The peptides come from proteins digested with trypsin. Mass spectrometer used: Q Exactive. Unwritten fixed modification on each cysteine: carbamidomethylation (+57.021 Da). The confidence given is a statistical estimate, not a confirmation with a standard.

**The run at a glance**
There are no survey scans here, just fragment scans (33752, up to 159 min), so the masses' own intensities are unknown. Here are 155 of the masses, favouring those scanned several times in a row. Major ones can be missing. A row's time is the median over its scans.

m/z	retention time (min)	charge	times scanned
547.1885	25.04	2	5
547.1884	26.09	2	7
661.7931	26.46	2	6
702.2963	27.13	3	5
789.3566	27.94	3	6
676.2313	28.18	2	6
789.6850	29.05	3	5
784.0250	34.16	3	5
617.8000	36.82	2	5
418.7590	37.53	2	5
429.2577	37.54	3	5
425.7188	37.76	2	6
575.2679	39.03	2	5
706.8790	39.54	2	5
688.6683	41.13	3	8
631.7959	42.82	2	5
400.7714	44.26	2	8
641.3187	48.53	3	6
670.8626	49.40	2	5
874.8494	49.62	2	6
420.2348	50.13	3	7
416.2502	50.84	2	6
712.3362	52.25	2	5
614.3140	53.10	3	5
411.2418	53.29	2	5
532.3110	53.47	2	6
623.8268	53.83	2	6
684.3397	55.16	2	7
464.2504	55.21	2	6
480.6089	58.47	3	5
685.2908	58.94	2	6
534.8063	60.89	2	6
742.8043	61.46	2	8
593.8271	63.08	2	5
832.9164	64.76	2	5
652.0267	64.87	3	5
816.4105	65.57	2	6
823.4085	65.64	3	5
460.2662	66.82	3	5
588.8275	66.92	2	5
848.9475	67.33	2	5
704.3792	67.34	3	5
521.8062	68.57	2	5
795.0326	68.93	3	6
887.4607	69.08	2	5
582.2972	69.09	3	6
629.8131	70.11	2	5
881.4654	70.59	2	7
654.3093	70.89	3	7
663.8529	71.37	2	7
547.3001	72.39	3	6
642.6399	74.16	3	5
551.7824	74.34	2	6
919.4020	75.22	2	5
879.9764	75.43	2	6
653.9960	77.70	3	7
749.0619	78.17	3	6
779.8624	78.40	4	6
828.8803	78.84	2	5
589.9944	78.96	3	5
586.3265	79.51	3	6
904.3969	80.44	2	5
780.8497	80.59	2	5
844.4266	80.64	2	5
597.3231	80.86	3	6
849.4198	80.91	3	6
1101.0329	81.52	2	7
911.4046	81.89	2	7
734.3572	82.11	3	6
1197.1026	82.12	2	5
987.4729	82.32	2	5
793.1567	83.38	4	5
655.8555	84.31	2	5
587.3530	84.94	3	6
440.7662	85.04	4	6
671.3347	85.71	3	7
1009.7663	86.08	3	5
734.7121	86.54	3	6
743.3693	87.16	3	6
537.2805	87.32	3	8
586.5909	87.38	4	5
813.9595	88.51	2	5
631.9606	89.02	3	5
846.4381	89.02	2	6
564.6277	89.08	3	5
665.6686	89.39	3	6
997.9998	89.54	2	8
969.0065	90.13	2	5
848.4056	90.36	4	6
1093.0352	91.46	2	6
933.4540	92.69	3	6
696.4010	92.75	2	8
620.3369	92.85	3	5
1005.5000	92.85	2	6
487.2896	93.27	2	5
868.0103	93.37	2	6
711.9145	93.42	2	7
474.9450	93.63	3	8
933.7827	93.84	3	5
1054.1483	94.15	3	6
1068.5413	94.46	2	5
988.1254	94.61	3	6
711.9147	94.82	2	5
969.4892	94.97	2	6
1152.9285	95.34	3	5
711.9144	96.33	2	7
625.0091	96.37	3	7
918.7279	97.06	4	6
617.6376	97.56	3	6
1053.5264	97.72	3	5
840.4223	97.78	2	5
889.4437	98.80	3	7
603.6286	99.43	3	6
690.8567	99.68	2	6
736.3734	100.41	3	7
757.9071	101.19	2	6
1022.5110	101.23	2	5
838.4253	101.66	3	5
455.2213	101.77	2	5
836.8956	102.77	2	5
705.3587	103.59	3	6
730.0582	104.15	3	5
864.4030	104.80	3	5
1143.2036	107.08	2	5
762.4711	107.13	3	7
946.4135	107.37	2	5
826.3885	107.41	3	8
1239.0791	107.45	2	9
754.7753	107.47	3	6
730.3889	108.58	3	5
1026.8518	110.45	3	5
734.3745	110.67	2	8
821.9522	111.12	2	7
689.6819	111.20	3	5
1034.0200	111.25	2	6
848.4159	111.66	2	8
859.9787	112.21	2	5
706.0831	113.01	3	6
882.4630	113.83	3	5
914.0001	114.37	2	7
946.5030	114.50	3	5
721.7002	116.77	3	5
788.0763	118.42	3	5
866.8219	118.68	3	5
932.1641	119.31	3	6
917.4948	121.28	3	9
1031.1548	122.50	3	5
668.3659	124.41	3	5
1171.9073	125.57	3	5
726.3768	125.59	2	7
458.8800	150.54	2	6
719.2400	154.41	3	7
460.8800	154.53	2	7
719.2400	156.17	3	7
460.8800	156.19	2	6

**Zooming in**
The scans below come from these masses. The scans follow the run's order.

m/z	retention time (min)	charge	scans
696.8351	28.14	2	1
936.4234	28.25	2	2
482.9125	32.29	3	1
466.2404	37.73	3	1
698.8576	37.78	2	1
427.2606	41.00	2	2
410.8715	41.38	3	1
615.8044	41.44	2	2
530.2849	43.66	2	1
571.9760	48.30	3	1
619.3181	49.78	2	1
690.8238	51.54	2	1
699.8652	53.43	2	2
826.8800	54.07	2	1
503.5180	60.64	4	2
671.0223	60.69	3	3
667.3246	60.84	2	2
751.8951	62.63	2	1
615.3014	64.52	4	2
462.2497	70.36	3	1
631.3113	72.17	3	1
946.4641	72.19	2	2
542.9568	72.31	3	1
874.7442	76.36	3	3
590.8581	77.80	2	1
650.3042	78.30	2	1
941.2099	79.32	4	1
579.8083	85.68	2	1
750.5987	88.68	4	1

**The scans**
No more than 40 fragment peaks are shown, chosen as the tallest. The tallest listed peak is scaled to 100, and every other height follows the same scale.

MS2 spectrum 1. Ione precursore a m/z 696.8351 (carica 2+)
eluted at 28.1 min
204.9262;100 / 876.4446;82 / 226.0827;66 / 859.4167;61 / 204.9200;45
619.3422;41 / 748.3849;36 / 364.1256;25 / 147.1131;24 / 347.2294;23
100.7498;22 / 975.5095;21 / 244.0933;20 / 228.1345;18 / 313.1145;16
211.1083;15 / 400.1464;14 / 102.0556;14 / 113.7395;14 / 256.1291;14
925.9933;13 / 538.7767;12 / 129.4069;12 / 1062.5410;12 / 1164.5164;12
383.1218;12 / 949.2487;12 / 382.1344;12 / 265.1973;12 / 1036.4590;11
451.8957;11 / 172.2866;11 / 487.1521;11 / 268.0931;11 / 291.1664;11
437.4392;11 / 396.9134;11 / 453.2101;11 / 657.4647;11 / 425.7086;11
Match: ENSSVQESNASIK
Match probability: 99%
Fragment ions:
876.4446	y_8
226.0827	b_2-H2O
859.4167	y_8-NH3
619.3422	y_6
748.3849	y_7
147.1131	y_1
347.2294	y_3
975.5095	y_9
244.0933	b_2
228.1345	int. VQ
313.1145	b_3-H2O
400.1464	b_4-H2O
102.0556	a_1
1062.5410	y_10

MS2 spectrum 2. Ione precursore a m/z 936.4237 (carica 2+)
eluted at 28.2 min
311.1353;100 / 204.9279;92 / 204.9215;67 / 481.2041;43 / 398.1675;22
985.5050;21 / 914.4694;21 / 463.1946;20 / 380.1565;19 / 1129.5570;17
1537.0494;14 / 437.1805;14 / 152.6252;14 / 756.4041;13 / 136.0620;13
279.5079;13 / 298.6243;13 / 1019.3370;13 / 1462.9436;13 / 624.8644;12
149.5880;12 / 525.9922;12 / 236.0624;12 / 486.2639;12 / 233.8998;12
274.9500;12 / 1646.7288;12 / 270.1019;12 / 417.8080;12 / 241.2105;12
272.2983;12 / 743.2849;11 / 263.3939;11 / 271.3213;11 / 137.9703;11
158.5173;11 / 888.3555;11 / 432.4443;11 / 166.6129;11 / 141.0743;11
Match: (-17.03)-QAQSTDEGSAGTGVNTTHK
Match probability: 90%
Fragment ions:
311.1353	b_3
481.2041	b_5-H2O
398.1675	b_4
985.5050	y_10
914.4694	y_9
380.1565	b_4-H2O
1129.5570	y_12
756.4041	y_7
486.2639	y_4
743.2849	b_7

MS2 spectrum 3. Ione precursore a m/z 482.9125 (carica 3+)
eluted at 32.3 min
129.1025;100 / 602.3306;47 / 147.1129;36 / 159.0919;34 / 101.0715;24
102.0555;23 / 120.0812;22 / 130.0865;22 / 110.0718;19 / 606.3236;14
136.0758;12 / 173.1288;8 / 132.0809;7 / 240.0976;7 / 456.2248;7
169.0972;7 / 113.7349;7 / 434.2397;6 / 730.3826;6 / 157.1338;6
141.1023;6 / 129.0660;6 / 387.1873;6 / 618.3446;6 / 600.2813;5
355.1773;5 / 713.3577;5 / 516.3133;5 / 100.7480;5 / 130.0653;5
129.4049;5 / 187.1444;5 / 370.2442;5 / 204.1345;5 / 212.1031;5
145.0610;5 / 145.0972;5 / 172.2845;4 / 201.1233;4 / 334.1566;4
Match: KKDDTDAAPAWTK
Match probability: 90%
Fragment ions:
129.1025	b_2 2+
602.3306	y_5
147.1129	y_1
159.0919	immonium W
130.0865	y_1-NH3
456.2248	int. PAWT
169.0972	int. AP
434.2397	y_3
141.1023	int. AP-CO
355.1773	int. PAW

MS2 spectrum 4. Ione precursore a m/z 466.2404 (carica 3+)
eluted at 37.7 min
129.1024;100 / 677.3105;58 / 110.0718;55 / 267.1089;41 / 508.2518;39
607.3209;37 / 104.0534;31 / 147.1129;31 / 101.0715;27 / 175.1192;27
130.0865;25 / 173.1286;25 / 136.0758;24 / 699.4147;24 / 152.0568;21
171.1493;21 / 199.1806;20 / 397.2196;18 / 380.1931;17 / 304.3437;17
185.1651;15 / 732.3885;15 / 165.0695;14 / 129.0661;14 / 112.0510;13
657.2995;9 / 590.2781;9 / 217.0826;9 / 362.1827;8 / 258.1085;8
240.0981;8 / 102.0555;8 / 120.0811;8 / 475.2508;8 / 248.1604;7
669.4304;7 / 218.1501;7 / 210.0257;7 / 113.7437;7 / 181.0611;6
Match: HEIQVISDEQAK
Match probability: 99%
Fragment ions:
129.1024	y_1-H2O
677.3105	y_6
110.0718	immonium H
267.1089	b_2
508.2518	b_4
607.3209	b_5
147.1129	y_1
101.0715	immonium Q
130.0865	y_1-NH3
380.1931	b_3
590.2781	y_5
362.1827	b_3-H2O
102.0555	immonium E
475.2508	y_4
218.1501	y_2

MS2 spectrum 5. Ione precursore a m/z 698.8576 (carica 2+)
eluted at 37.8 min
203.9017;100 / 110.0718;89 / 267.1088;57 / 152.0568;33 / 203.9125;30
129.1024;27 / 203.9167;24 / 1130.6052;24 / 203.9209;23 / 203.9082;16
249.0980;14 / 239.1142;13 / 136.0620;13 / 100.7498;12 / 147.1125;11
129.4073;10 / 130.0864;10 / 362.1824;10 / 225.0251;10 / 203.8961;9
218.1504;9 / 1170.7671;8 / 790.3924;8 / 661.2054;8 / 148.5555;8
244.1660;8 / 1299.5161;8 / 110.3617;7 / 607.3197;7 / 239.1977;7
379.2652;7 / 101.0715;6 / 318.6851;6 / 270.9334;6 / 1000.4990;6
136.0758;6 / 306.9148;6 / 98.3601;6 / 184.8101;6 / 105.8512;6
Same neutral mass as scan 4, at another charge and at about the same time. Shared peaks include scan 4's b_2, b_5, y_1 and y_2.
Match: HEIQVISDEQAK
Match probability: 90%
Fragment ions:
110.0718	immonium H
267.1088	b_2
129.1024	y_1-H2O
1130.6052	y_10
249.0980	b_2-H2O
239.1142	a_2
147.1125	y_1
130.0864	y_1-NH3
362.1824	b_3-H2O
218.1504	y_2
790.3924	y_7
607.3197	b_5
101.0715	immonium Q
1000.4990	y_9-NH3

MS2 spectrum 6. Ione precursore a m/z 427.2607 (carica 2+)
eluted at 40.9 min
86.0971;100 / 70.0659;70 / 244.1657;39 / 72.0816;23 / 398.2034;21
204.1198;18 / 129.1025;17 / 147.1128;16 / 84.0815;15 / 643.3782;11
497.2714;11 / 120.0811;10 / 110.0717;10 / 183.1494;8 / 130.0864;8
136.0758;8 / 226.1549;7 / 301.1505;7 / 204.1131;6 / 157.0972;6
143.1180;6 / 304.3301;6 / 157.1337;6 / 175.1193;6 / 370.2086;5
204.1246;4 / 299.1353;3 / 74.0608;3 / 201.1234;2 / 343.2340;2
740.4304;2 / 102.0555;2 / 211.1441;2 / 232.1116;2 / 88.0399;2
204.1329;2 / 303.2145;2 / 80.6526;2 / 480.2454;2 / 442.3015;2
Match: LPSNVVPK
Match probability: 99%
Fragment ions:
86.0971	immonium L/I
70.0659	immonium P
244.1657	y_2
72.0816	immonium V
398.2034	int. PSNV
129.1025	y_1-H2O
147.1128	y_1
84.0815	immonium K-NH3
643.3782	y_6
497.2714	int. PSNVV
183.1494	a_2
130.0864	y_1-NH3
226.1549	y_2-H2O
301.1505	int. SNV
299.1353	int. PSN
343.2340	y_3
740.4304	y_7
211.1441	b_2
442.3015	y_4

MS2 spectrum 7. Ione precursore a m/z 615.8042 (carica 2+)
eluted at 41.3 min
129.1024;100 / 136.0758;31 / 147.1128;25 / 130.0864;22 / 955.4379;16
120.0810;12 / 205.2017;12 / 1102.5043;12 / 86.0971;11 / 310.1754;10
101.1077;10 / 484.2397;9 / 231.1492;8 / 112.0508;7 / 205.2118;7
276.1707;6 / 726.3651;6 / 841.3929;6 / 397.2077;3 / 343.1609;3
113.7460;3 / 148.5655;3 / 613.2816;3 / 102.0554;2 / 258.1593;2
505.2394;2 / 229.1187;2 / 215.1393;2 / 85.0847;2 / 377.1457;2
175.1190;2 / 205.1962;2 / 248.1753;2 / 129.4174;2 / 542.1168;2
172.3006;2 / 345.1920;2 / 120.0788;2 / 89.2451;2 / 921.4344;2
Match: KFNDLESSYK
Match probability: 99%
Fragment ions:
129.1024	y_1-H2O
136.0758	immonium Y
147.1128	y_1
130.0864	y_1-NH3
955.4379	y_8
120.0810	immonium F
1102.5043	y_9
86.0971	immonium L/I
310.1754	y_2
101.1077	a_1
484.2397	y_4
276.1707	b_2
726.3651	y_6
841.3929	y_7
397.2077	y_3
343.1609	int. NDL
613.2816	y_5
102.0554	immonium E
258.1593	b_2-H2O
505.2394	b_4
229.1187	int. DL
377.1457	int. FND
248.1753	a_2
921.4344	b_8

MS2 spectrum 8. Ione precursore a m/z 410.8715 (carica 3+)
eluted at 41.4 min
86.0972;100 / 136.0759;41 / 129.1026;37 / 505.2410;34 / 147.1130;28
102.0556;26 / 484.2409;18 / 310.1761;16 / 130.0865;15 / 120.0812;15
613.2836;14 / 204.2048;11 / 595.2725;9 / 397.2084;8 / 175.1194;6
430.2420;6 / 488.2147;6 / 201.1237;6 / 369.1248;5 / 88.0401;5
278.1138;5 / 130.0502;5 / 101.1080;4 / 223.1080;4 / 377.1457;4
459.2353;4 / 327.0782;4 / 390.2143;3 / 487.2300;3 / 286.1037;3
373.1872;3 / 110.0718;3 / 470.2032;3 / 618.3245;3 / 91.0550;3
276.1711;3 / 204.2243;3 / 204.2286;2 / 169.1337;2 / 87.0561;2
Same neutral mass as scan 7, at another charge and at about the same time. Recurring here: scan 7's b_2, b_4, y_1, y_2, y_3, y_4 and y_5.
Match: KFNDLESSYK
Match probability: 99%
Fragment ions:
86.0972	immonium L/I
136.0759	immonium Y
129.1026	y_1-H2O
505.2410	b_4
147.1130	y_1
102.0556	immonium E
484.2409	y_4
310.1761	y_2
130.0865	y_1-NH3
120.0812	immonium F
613.2836	y_5
595.2725	y_5-H2O
397.2084	y_3
488.2147	b_4-NH3
88.0401	immonium D
101.1080	a_1
377.1457	int. FND
390.2143	b_3
487.2300	b_4-H2O
373.1872	b_3-NH3
618.3245	b_5
276.1711	b_2
87.0561	immonium N

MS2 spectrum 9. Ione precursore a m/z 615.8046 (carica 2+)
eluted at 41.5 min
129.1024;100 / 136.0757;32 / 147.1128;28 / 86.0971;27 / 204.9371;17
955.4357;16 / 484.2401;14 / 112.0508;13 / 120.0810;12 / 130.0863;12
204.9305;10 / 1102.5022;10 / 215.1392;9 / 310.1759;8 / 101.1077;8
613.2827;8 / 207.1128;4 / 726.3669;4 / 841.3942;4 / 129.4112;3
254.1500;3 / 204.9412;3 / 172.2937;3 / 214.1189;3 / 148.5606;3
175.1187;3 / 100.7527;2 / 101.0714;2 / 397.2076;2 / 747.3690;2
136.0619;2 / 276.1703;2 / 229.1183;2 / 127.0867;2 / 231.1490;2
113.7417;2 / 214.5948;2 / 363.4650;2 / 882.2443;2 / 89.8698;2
The same precursor as scan 7 and at about the same time. Shared peaks include scan 7's y_2, y_3, y_4, y_5, y_6, y_7, y_8 and y_9.
Match: KFNDLESSYK
Match probability: 99%
Fragment ions:
129.1024	y_1-H2O
136.0757	immonium Y
147.1128	y_1
86.0971	immonium L/I
955.4357	y_8
484.2401	y_4
120.0810	immonium F
130.0863	y_1-NH3
1102.5022	y_9
310.1759	y_2
101.1077	a_1
613.2827	y_5
726.3669	y_6
841.3942	y_7
397.2076	y_3
747.3690	b_6
276.1703	b_2
229.1183	int. DL

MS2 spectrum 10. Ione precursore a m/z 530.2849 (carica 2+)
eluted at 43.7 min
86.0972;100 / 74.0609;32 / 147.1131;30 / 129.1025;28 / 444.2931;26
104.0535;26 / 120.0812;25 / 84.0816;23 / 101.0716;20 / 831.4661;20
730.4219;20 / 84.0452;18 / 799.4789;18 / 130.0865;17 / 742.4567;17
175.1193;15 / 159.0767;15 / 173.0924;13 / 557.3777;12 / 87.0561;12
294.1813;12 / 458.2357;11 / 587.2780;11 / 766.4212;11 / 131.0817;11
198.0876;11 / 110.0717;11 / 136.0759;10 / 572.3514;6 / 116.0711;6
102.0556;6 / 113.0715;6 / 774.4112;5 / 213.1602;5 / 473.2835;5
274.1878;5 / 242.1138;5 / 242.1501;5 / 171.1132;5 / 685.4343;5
Match: unidentified

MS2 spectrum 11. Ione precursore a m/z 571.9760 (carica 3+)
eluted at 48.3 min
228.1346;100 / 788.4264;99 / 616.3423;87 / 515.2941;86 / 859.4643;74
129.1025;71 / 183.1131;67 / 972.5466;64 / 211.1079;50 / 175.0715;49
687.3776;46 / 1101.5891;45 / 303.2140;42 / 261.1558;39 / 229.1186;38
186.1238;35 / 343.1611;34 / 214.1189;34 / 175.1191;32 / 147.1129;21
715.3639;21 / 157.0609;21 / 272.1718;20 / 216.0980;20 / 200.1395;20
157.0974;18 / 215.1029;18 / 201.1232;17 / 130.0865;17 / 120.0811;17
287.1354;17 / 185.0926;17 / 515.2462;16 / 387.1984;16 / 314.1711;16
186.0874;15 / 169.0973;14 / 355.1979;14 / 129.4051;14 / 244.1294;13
Match: LNATNVELATATPDRK
Match probability: 99%
Fragment ions:
228.1346	b_2
788.4264	y_7
616.3423	y_5
515.2941	y_4
859.4643	y_8
129.1025	y_1-H2O
972.5466	y_9
211.1079	b_2-NH3
687.3776	y_6
1101.5891	y_10
303.2140	y_2
229.1186	int. VE
186.1238	int. NV-CO
343.1611	int. NVE
214.1189	int. NV
147.1129	y_1
216.0980	int. TN
200.1395	a_2
201.1232	int. VE-CO
130.0865	y_1-NH3
287.1354	int. NAT
314.1711	int. ELA
186.0874	int. NA
244.1294	int. ATA

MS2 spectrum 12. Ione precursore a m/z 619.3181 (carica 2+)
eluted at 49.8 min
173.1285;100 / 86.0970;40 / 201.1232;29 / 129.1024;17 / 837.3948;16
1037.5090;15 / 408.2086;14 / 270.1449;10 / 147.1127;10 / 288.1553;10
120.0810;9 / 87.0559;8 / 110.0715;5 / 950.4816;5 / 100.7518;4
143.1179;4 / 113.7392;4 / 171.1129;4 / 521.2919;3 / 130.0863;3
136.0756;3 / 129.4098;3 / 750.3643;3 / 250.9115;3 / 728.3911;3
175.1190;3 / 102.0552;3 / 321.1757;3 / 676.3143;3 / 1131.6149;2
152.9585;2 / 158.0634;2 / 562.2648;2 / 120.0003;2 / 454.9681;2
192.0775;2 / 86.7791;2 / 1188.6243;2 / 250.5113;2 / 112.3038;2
Match: SLSLSNDISSSK
Match probability: 99%
Fragment ions:
173.1285	a_2
86.0970	immonium L/I
201.1232	b_2
129.1024	y_1-H2O
837.3948	y_8
1037.5090	y_10
408.2086	y_4
270.1449	b_3-H2O
147.1127	y_1
288.1553	b_3
87.0559	immonium N
950.4816	y_9
521.2919	y_5
130.0863	y_1-NH3
750.3643	y_7
321.1757	y_3

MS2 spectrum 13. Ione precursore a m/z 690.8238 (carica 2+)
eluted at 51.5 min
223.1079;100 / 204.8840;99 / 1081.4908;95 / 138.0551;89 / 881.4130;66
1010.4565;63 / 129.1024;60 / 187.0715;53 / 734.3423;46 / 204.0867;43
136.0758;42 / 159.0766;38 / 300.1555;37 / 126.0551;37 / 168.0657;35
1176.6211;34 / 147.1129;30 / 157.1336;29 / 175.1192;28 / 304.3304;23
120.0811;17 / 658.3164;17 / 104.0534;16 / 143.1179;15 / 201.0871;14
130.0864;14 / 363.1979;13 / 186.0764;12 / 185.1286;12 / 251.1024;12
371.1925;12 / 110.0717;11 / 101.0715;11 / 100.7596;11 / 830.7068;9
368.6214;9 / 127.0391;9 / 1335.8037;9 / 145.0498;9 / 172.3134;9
Match: DAIAEFNEQSTR
Match probability: 99%
Fragment ions:
1081.4908	y_9
881.4130	y_7
1010.4565	y_8
187.0715	b_2
734.3423	y_6
159.0766	a_2
300.1555	b_3
175.1192	y_1
120.0811	immonium F
363.1979	y_3
371.1925	b_4
101.0715	immonium Q

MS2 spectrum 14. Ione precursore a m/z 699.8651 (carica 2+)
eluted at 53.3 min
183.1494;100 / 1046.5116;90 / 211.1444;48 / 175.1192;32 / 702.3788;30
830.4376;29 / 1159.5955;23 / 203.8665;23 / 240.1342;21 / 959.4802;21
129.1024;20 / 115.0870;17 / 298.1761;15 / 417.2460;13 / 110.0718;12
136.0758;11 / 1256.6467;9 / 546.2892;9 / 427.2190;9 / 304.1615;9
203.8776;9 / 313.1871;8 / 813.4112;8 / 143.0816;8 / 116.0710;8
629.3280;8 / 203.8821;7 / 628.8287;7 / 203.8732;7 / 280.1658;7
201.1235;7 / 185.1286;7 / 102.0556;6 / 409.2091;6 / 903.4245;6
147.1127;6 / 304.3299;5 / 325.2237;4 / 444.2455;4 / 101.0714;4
Match: AAPLSEQGVELER
Match probability: 99%
Fragment ions:
183.1494	int. PL-CO
1046.5116	y_9
211.1444	int. PL
175.1192	y_1
702.3788	y_6
830.4376	y_7
1159.5955	y_10
240.1342	b_3
959.4802	y_8
115.0870	a_2
298.1761	int. PLS
417.2460	y_3
1256.6467	y_11
546.2892	y_4
427.2190	int. PLSE
304.1615	y_2
813.4112	y_7-NH3
143.0816	b_2
629.3280	y_11 2+ isotope
628.8287	y_11 2+
280.1658	int. PLS-H2O
201.1235	int. LS
102.0556	immonium E
101.0714	immonium Q

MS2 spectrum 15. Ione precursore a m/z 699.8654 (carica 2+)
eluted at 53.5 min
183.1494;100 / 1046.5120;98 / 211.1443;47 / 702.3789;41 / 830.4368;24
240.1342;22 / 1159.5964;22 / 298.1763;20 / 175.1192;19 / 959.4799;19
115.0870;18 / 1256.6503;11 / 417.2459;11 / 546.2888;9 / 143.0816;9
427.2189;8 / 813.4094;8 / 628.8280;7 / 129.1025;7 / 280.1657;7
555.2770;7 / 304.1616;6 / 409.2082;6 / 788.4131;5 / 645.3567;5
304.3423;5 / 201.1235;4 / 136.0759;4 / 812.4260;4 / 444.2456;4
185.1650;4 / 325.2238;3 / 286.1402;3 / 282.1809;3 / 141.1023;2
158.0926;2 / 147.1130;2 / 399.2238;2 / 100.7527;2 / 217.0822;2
Same precursor as scan 14 and at about the same time. Recurring here: that scan's y_4, y_6, y_7, y_8, y_9, y_10, y_11 and y_11 2+.
Match: AAPLSEQGVELER
Match probability: 99%
Fragment ions:
183.1494	int. PL-CO
1046.5120	y_9
211.1443	int. PL
702.3789	y_6
830.4368	y_7
240.1342	b_3
1159.5964	y_10
298.1763	int. PLS
175.1192	y_1
959.4799	y_8
115.0870	a_2
1256.6503	y_11
417.2459	y_3
546.2888	y_4
143.0816	b_2
427.2189	int. PLSE
813.4094	y_7-NH3
628.8280	y_11 2+
280.1657	int. PLS-H2O
555.2770	int. PLSEQ
304.1616	y_2
645.3567	y_5
201.1235	int. LS
812.4260	y_7-H2O
286.1402	int. GVE
282.1809	int. APL
158.0926	y_1-NH3
399.2238	int. GVEL
217.0822	int. SE

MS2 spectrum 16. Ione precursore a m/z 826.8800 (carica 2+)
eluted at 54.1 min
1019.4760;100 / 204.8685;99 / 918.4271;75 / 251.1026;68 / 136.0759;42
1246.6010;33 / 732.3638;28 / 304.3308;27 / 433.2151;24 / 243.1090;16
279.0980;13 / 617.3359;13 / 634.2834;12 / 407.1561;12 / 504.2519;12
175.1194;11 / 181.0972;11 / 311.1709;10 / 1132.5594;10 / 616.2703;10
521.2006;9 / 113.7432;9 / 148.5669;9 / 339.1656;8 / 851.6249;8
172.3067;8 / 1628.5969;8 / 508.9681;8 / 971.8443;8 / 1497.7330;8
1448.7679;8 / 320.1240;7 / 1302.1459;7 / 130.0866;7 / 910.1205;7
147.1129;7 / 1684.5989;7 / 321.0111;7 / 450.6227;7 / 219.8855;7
Match: DYQNLTGEDLAGGGSR
Match probability: 99%
Fragment ions:
1019.4760	y_11
918.4271	y_10
251.1026	a_2
136.0759	immonium Y
1246.6010	y_13
732.3638	y_8
433.2151	y_5
243.1090	int. QN
279.0980	b_2
617.3359	y_7
634.2834	b_5
407.1561	b_3
504.2519	y_6
175.1194	y_1
1132.5594	y_12
616.2703	b_5-H2O
521.2006	b_4

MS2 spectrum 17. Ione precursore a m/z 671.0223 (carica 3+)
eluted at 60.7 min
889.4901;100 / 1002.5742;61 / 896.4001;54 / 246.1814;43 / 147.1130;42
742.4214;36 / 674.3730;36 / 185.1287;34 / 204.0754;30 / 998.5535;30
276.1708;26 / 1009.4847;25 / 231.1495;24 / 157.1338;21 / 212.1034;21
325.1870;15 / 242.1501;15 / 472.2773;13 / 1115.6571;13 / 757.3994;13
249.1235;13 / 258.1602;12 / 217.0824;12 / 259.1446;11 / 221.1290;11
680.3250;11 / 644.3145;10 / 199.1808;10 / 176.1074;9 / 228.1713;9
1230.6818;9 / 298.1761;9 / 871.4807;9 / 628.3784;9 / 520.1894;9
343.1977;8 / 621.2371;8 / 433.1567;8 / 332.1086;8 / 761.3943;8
Match: KFTSTDTDIIFNRPEVK
Match probability: 99%
Fragment ions:
889.4901	y_7
1002.5742	y_8
896.4001	b_8
246.1814	y_2
147.1130	y_1
742.4214	y_6
276.1708	b_2
1009.4847	b_9
472.2773	y_4
1115.6571	y_9
249.1235	int. FT
258.1602	b_2-H2O
217.0824	int. TD
259.1446	b_2-NH3
221.1290	int. FT-CO
680.3250	b_6
228.1713	y_2-H2O
1230.6818	y_10
871.4807	y_7-H2O
628.3784	y_5
433.1567	int. TDTD
332.1086	int. DTD
761.3943	b_13-H2O 2+

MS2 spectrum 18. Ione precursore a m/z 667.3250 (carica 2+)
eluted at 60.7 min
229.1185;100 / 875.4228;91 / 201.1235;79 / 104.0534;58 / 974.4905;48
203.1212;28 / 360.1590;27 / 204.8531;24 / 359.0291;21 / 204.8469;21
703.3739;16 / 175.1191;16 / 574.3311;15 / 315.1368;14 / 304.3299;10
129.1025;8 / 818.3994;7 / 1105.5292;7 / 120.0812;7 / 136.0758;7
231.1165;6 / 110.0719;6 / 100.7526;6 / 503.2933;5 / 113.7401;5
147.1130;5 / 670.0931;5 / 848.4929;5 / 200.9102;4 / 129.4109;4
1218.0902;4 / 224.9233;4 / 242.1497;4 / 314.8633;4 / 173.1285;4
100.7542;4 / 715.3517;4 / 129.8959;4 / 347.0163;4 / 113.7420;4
Match: DLMVGDEASQLR
Match probability: 99%
Fragment ions:
229.1185	b_2
875.4228	y_8
201.1235	a_2
104.0534	immonium M
974.4905	y_9
203.1212	int. MV-CO
360.1590	b_3
703.3739	y_6
175.1191	y_1
574.3311	y_5
818.3994	y_7
1105.5292	y_10
231.1165	int. MV
503.2933	y_4
242.1497	int. QL

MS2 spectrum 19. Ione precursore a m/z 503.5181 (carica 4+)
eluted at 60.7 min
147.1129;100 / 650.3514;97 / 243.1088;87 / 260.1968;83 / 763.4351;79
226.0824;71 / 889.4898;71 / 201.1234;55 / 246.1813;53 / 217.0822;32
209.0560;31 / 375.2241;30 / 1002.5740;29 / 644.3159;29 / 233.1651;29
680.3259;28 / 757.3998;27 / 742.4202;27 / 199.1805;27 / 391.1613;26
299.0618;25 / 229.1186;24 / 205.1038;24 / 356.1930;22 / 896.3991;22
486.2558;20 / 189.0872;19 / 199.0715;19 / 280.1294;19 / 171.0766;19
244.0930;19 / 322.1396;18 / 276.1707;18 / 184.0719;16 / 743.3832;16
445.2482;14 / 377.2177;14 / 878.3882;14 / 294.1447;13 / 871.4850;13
The same neutral mass as scan 17, at another charge and at about the same time. Recurring here: that scan's b_2, b_6, b_8, y_1, y_2, y_6, y_7 and y_8.
Match: KFTSTDTDIIFNRPEVK
Match probability: 99%
Fragment ions:
147.1129	y_1
889.4898	y_7
246.1813	y_2
375.2241	y_3
1002.5740	y_8
680.3259	b_6
742.4202	y_6
896.3991	b_8
276.1707	b_2
445.2482	y_7 2+
377.2177	b_3
878.3882	b_8-H2O
871.4850	y_7-H2O

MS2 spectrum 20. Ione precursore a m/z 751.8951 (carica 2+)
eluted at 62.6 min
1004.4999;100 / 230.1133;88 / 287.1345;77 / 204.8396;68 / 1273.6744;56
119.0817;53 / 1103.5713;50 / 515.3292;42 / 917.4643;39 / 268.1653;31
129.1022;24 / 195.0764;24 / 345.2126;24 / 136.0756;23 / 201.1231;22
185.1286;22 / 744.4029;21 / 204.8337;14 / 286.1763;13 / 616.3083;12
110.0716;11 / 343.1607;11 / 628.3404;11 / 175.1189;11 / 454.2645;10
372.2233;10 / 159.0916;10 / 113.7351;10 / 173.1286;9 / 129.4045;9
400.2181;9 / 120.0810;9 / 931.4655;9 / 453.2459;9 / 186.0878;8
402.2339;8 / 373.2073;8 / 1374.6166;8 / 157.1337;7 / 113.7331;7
Match: TQGLVSSAEDLGVAR
Match probability: 99%
Fragment ions:
1004.4999	y_10
230.1133	b_2
287.1345	b_3
1273.6744	y_13
1103.5713	y_11
515.3292	y_5
917.4643	y_9
628.3404	y_13-H2O 2+
175.1189	y_1
372.2233	a_4
400.2181	b_4
186.0878	int. QG

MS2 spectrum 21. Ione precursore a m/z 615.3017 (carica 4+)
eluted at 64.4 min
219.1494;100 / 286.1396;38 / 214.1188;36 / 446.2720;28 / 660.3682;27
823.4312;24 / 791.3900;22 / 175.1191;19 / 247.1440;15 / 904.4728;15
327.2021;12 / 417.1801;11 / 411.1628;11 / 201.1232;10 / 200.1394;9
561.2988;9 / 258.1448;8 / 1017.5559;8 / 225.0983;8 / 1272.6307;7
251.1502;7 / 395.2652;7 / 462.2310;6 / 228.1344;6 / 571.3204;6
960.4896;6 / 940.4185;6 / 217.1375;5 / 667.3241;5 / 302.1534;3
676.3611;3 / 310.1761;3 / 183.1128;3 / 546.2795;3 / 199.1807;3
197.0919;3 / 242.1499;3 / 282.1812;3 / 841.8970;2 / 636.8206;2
Match: FVDGLMIHSGEPTNHYVDTAVR
Match probability: 90%
Fragment ions:
219.1494	a_2
286.1396	int. DGL
446.2720	y_4
660.3682	y_6
823.4312	y_7
175.1191	y_1
247.1440	b_2
417.1801	int. DGLM
411.1628	int. HSGE
561.2988	y_5
225.0983	int. HS
1272.6307	y_11
251.1502	int. IH
960.4896	y_8
302.1534	int. GLM
841.8970	y_15 2+
636.8206	y_11 2+

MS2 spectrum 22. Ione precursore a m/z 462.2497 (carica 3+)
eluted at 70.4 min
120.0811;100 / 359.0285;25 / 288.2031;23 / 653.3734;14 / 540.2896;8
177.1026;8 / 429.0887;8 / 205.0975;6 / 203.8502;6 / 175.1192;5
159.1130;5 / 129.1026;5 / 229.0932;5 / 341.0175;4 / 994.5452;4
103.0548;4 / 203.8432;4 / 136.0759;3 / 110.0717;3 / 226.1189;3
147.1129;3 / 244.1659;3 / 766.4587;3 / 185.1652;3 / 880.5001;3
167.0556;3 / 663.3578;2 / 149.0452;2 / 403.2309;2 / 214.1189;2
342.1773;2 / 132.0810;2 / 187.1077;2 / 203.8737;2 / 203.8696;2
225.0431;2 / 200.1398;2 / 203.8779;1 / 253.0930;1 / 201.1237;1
Match: FGSVNNIIHDLR
Match probability: 99%
Fragment ions:
120.0811	immonium F
288.2031	y_2
653.3734	y_5
540.2896	y_4
177.1026	a_2
205.0975	b_2
175.1192	y_1
159.1130	int. SV-CO
229.0932	int. NN
994.5452	y_8
110.0717	immonium H
766.4587	y_6
880.5001	y_7
403.2309	y_3
214.1189	int. VN
342.1773	int. NNI
187.1077	int. SV
253.0930	int. HD

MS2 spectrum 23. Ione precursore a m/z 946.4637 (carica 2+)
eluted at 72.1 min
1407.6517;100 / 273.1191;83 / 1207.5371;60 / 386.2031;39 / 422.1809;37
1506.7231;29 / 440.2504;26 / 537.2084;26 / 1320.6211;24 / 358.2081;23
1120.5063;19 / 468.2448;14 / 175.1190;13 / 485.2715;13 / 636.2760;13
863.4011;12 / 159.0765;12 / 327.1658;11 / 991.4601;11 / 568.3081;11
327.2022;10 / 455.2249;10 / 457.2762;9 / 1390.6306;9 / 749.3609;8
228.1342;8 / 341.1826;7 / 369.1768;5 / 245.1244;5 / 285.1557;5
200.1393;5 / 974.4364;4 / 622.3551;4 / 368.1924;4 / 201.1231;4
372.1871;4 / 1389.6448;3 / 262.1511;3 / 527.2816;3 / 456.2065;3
Match: TGNLVSLSEQNLVDCSR
Match probability: 99%
Fragment ions:
1407.6517	y_12
273.1191	b_3
1207.5371	y_10
386.2031	b_4
422.1809	y_3
1506.7231	y_13
537.2084	y_4
1320.6211	y_11
358.2081	a_4
1120.5063	y_9
468.2448	b_5-NH3
175.1190	y_1
485.2715	b_5
636.2760	y_5
863.4011	y_7
159.0765	b_2
991.4601	y_8
327.2022	int. NLV
457.2762	a_5
1390.6306	y_12-NH3
749.3609	y_6
228.1342	int. NL
369.1768	b_4-NH3
245.1244	a_3
285.1557	int. GNL
200.1393	int. NL-CO
974.4364	y_8-NH3
368.1924	b_4-H2O
201.1231	int. SL
1389.6448	y_12-H2O
262.1511	y_2

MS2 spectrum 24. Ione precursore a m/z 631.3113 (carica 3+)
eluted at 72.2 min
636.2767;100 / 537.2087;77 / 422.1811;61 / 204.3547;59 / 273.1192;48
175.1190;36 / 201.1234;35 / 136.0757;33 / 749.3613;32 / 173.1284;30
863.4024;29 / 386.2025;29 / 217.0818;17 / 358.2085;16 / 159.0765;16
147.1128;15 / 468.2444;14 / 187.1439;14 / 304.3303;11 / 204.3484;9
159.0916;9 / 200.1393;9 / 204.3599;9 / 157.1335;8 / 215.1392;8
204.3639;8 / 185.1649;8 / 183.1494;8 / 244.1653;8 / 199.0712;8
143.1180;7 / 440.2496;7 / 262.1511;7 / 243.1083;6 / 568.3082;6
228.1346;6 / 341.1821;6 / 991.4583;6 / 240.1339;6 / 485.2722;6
The same neutral mass as scan 23, in a different charge state and at about the same time. Shared peaks include scan 23's y_1, y_2, y_3, y_4, y_5, y_6, y_7 and y_8.
Match: TGNLVSLSEQNLVDCSR
Match probability: 99%
Fragment ions:
636.2767	y_5
537.2087	y_4
422.1811	y_3
273.1192	b_3
175.1190	y_1
201.1234	int. SL
749.3613	y_6
173.1284	int. SL-CO
863.4024	y_7
386.2025	b_4
217.0818	int. SE
358.2085	a_4
159.0765	b_2
468.2444	b_5-NH3
200.1393	int. NL-CO
199.0712	int. SE-H2O
262.1511	y_2
243.1083	int. QN
228.1346	int. NL
991.4583	y_8
485.2722	b_5

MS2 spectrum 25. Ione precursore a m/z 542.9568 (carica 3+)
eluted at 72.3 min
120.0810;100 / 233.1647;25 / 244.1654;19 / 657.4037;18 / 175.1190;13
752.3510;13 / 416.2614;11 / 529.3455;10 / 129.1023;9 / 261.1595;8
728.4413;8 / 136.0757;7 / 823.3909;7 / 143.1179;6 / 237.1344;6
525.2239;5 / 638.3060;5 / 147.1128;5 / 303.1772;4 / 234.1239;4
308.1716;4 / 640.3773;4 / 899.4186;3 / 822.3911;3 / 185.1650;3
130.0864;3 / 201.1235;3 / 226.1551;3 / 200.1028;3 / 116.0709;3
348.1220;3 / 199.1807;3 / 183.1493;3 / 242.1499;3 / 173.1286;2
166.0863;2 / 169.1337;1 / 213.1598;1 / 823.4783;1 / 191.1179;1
Match: VHACGLNFAQIIQR
Match probability: 99%
Fragment ions:
120.0810	immonium F
657.4037	y_5
175.1190	y_1
752.3510	b_7
416.2614	y_3
529.3455	y_4
728.4413	y_6
237.1344	b_2
525.2239	b_5
638.3060	b_6
303.1772	y_2
308.1716	b_3
640.3773	y_5-NH3
899.4186	b_8
200.1028	int. AQ
242.1499	int. QI

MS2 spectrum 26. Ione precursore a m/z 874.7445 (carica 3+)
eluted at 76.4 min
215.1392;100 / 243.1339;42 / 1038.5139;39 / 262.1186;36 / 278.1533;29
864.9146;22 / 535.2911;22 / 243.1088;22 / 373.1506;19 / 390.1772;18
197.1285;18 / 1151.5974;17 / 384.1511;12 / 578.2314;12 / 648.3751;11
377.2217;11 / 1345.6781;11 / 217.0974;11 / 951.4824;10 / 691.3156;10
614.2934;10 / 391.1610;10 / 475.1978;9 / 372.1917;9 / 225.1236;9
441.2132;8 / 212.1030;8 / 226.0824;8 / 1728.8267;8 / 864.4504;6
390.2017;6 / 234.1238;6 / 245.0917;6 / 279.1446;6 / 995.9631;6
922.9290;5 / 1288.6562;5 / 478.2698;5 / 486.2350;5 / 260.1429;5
Match: EIFNQFDPNGDGHISSSEIGTVMK
Match probability: 99%
Fragment ions:
215.1392	a_2
243.1339	b_2
1038.5139	y_10
262.1186	int. FN
278.1533	y_2
864.9146	y_17 2+
535.2911	y_5
243.1088	int. NQ
390.1772	int. FNQ
1151.5974	y_11
384.1511	int. DPNG
578.2314	int. PNGDGH
648.3751	y_6
377.2217	y_3
1345.6781	y_13
951.4824	y_9
614.2934	b_5-H2O
391.1610	int. QFD
372.1917	b_3-H2O
225.1236	b_2-H2O
212.1030	int. PN
1728.8267	y_17
864.4504	y_8
390.2017	b_3
234.1238	int. FN-CO
995.9631	y_19 2+
1288.6562	y_12
478.2698	y_4
486.2350	b_4-H2O
260.1429	y_2-H2O

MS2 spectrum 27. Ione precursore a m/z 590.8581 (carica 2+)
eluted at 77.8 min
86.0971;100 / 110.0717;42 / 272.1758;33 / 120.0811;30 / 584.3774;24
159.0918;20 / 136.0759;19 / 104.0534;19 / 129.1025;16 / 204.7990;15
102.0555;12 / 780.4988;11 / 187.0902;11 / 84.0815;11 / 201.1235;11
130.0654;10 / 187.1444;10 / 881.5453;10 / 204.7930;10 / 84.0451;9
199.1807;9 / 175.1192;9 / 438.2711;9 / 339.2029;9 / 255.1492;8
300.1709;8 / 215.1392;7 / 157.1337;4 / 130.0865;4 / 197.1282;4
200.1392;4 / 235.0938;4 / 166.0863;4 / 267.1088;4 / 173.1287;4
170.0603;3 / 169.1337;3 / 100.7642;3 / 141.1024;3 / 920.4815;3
Match: WITPVPLQVK
Match probability: 60%
Fragment ions:
86.0971	immonium L/I
272.1758	a_2
584.3774	y_5
159.0918	immonium W
129.1025	y_1-H2O
780.4988	y_7
84.0815	immonium K-NH3
881.5453	y_8
84.0451	immonium Q-NH3
438.2711	int. VPLQ
339.2029	int. PLQ
300.1709	b_2
130.0865	y_1-NH3

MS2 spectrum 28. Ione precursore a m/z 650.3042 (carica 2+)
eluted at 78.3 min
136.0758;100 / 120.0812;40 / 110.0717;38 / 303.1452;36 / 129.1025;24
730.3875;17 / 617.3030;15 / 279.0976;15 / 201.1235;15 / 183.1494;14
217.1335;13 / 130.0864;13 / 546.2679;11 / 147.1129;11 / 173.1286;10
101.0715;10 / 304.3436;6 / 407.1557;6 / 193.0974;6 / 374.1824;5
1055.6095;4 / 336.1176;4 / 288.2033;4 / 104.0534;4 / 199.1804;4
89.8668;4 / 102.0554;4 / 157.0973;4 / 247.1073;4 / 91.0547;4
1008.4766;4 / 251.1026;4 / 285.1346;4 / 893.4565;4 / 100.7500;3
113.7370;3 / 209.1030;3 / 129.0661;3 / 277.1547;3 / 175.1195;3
Match: AGYDYLATAAHF
Match probability: 99%
Fragment ions:
136.0758	immonium Y
120.0812	immonium F
110.0717	immonium H
303.1452	y_2
730.3875	y_7
617.3030	y_6
279.0976	int. YD
546.2679	y_5
101.0715	a_2
407.1557	b_4
374.1824	y_3
336.1176	int. GYD
1008.4766	y_9
251.1026	int. YD-CO
285.1346	y_2-H2O
893.4565	y_8
209.1030	int. AH
129.0661	b_2
277.1547	int. YL

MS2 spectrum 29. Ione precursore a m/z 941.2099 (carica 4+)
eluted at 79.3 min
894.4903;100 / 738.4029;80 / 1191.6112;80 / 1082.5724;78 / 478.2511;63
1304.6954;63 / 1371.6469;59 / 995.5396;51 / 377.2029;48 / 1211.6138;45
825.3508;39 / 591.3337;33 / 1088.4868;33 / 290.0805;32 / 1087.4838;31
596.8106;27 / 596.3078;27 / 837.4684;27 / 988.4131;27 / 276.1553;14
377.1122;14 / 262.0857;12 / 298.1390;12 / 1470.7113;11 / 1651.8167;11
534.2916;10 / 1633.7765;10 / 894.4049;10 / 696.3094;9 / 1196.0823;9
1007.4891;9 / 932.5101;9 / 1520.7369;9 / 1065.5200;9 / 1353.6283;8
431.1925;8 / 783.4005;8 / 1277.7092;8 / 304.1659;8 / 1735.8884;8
Match: VALSHTRD(+14.02)PAEIPFGEHGAEYVCESTGVFLTTEK
Match probability: 20%
Other contenders: VALSHTR(+14.02)DPAEIPFGEHGAEYVCESTGVFLTTEK (10%); VALSHTRDPAE(+14.02)IPFGEHGAEYVCESTGVFLTTEK (5%)
Fragment ions, taking the likeliest candidate:
738.4029	y_6
1191.6112	b_11
1082.5724	y_10
478.2511	y_4
1304.6954	b_12
1371.6469	y_12
995.5396	y_9
377.2029	y_3
1211.6138	y_11
591.3337	y_5
290.0805	int. CE
596.8106	b_11 2+ isotope
596.3078	b_11 2+
837.4684	y_7
276.1553	y_2
377.1122	int. CES
262.0857	int. CE-CO
298.1390	int. D(+14.02)PA
1470.7113	y_13
1633.7765	y_14
1196.0823	b_22 2+
1353.6283	y_12-H2O
431.1925	int. PFGE
304.1659	int. GVF

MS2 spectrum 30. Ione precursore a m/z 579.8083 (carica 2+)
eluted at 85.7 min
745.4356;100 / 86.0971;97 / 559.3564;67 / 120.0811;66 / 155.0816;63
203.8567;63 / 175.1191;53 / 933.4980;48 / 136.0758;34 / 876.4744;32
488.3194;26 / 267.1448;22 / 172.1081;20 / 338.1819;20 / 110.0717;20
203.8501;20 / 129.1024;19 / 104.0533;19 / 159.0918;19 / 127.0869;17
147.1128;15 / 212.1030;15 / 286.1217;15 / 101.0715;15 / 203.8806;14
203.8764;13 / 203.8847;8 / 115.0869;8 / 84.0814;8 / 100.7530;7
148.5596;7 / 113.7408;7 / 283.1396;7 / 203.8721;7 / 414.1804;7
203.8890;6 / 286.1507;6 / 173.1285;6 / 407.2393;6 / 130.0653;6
Match: AGPGMWASLLR
Match probability: 99%
Fragment ions:
745.4356	y_6
86.0971	immonium L/I
559.3564	y_5
155.0816	int. GP
175.1191	y_1
933.4980	y_8
876.4744	y_7
488.3194	y_4
104.0533	immonium M
159.0918	immonium W
127.0869	int. GP-CO
212.1030	int. GPG
286.1217	int. PGM
101.0715	a_2
283.1396	b_4
414.1804	b_5

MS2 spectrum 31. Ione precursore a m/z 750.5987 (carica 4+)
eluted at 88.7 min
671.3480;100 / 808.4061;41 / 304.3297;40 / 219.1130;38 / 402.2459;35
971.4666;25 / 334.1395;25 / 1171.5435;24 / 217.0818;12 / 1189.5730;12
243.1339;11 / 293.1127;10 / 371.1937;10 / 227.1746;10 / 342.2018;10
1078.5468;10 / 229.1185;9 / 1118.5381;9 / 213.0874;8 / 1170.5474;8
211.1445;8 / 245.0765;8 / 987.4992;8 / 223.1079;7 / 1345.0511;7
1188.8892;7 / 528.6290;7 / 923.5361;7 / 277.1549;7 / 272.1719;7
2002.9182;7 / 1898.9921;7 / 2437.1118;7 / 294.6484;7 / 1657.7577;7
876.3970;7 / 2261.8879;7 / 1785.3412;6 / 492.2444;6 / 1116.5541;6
Match: FADEDGDGKLDLEEYLAFYHPGDNLR
Match probability: 90%
Fragment ions:
671.3480	y_6
808.4061	y_7
219.1130	b_2
402.2459	y_3
971.4666	y_8
334.1395	b_3
217.0818	int. DE-CO
1189.5730	y_10
243.1339	int. LE
293.1127	int. EY
342.2018	int. LDL
229.1185	int. LD
1118.5381	y_9
245.0765	int. DE
277.1549	int. YL
1116.5541	y_19-H2O 2+

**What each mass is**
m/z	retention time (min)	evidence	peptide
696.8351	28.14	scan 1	ENSSVQESNASIK
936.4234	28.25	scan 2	(-17.03)-QAQSTDEGSAGTGVNTTHK
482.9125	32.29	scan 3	KKDDTDAAPAWTK
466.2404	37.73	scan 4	HEIQVISDEQAK
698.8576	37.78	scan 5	HEIQVISDEQAK
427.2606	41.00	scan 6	LPSNVVPK
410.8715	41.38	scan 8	KFNDLESSYK
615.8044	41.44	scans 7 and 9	KFNDLESSYK
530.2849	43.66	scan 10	unassigned
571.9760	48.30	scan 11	LNATNVELATATPDRK
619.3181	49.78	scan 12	SLSLSNDISSSK
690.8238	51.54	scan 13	DAIAEFNEQSTR
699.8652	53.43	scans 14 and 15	AAPLSEQGVELER
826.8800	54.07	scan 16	DYQNLTGEDLAGGGSR
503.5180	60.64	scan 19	KFTSTDTDIIFNRPEVK
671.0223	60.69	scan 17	KFTSTDTDIIFNRPEVK
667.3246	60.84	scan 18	DLMVGDEASQLR
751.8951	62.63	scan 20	TQGLVSSAEDLGVAR
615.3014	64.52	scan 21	FVDGLMIHSGEPTNHYVDTAVR
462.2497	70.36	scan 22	FGSVNNIIHDLR
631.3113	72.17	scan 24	TGNLVSLSEQNLVDCSR
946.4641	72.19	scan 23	TGNLVSLSEQNLVDCSR
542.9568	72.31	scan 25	VHACGLNFAQIIQR
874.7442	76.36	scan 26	EIFNQFDPNGDGHISSSEIGTVMK
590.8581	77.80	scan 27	WITPVPLQVK (uncertain)
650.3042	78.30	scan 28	AGYDYLATAAHF
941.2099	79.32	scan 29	VALSHTRD(+14.02)PAEIPFGEHGAEYVCESTGVFLTTEK (only a guess)
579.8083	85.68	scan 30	AGPGMWASLLR
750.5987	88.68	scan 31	FADEDGDGKLDLEEYLAFYHPGDNLR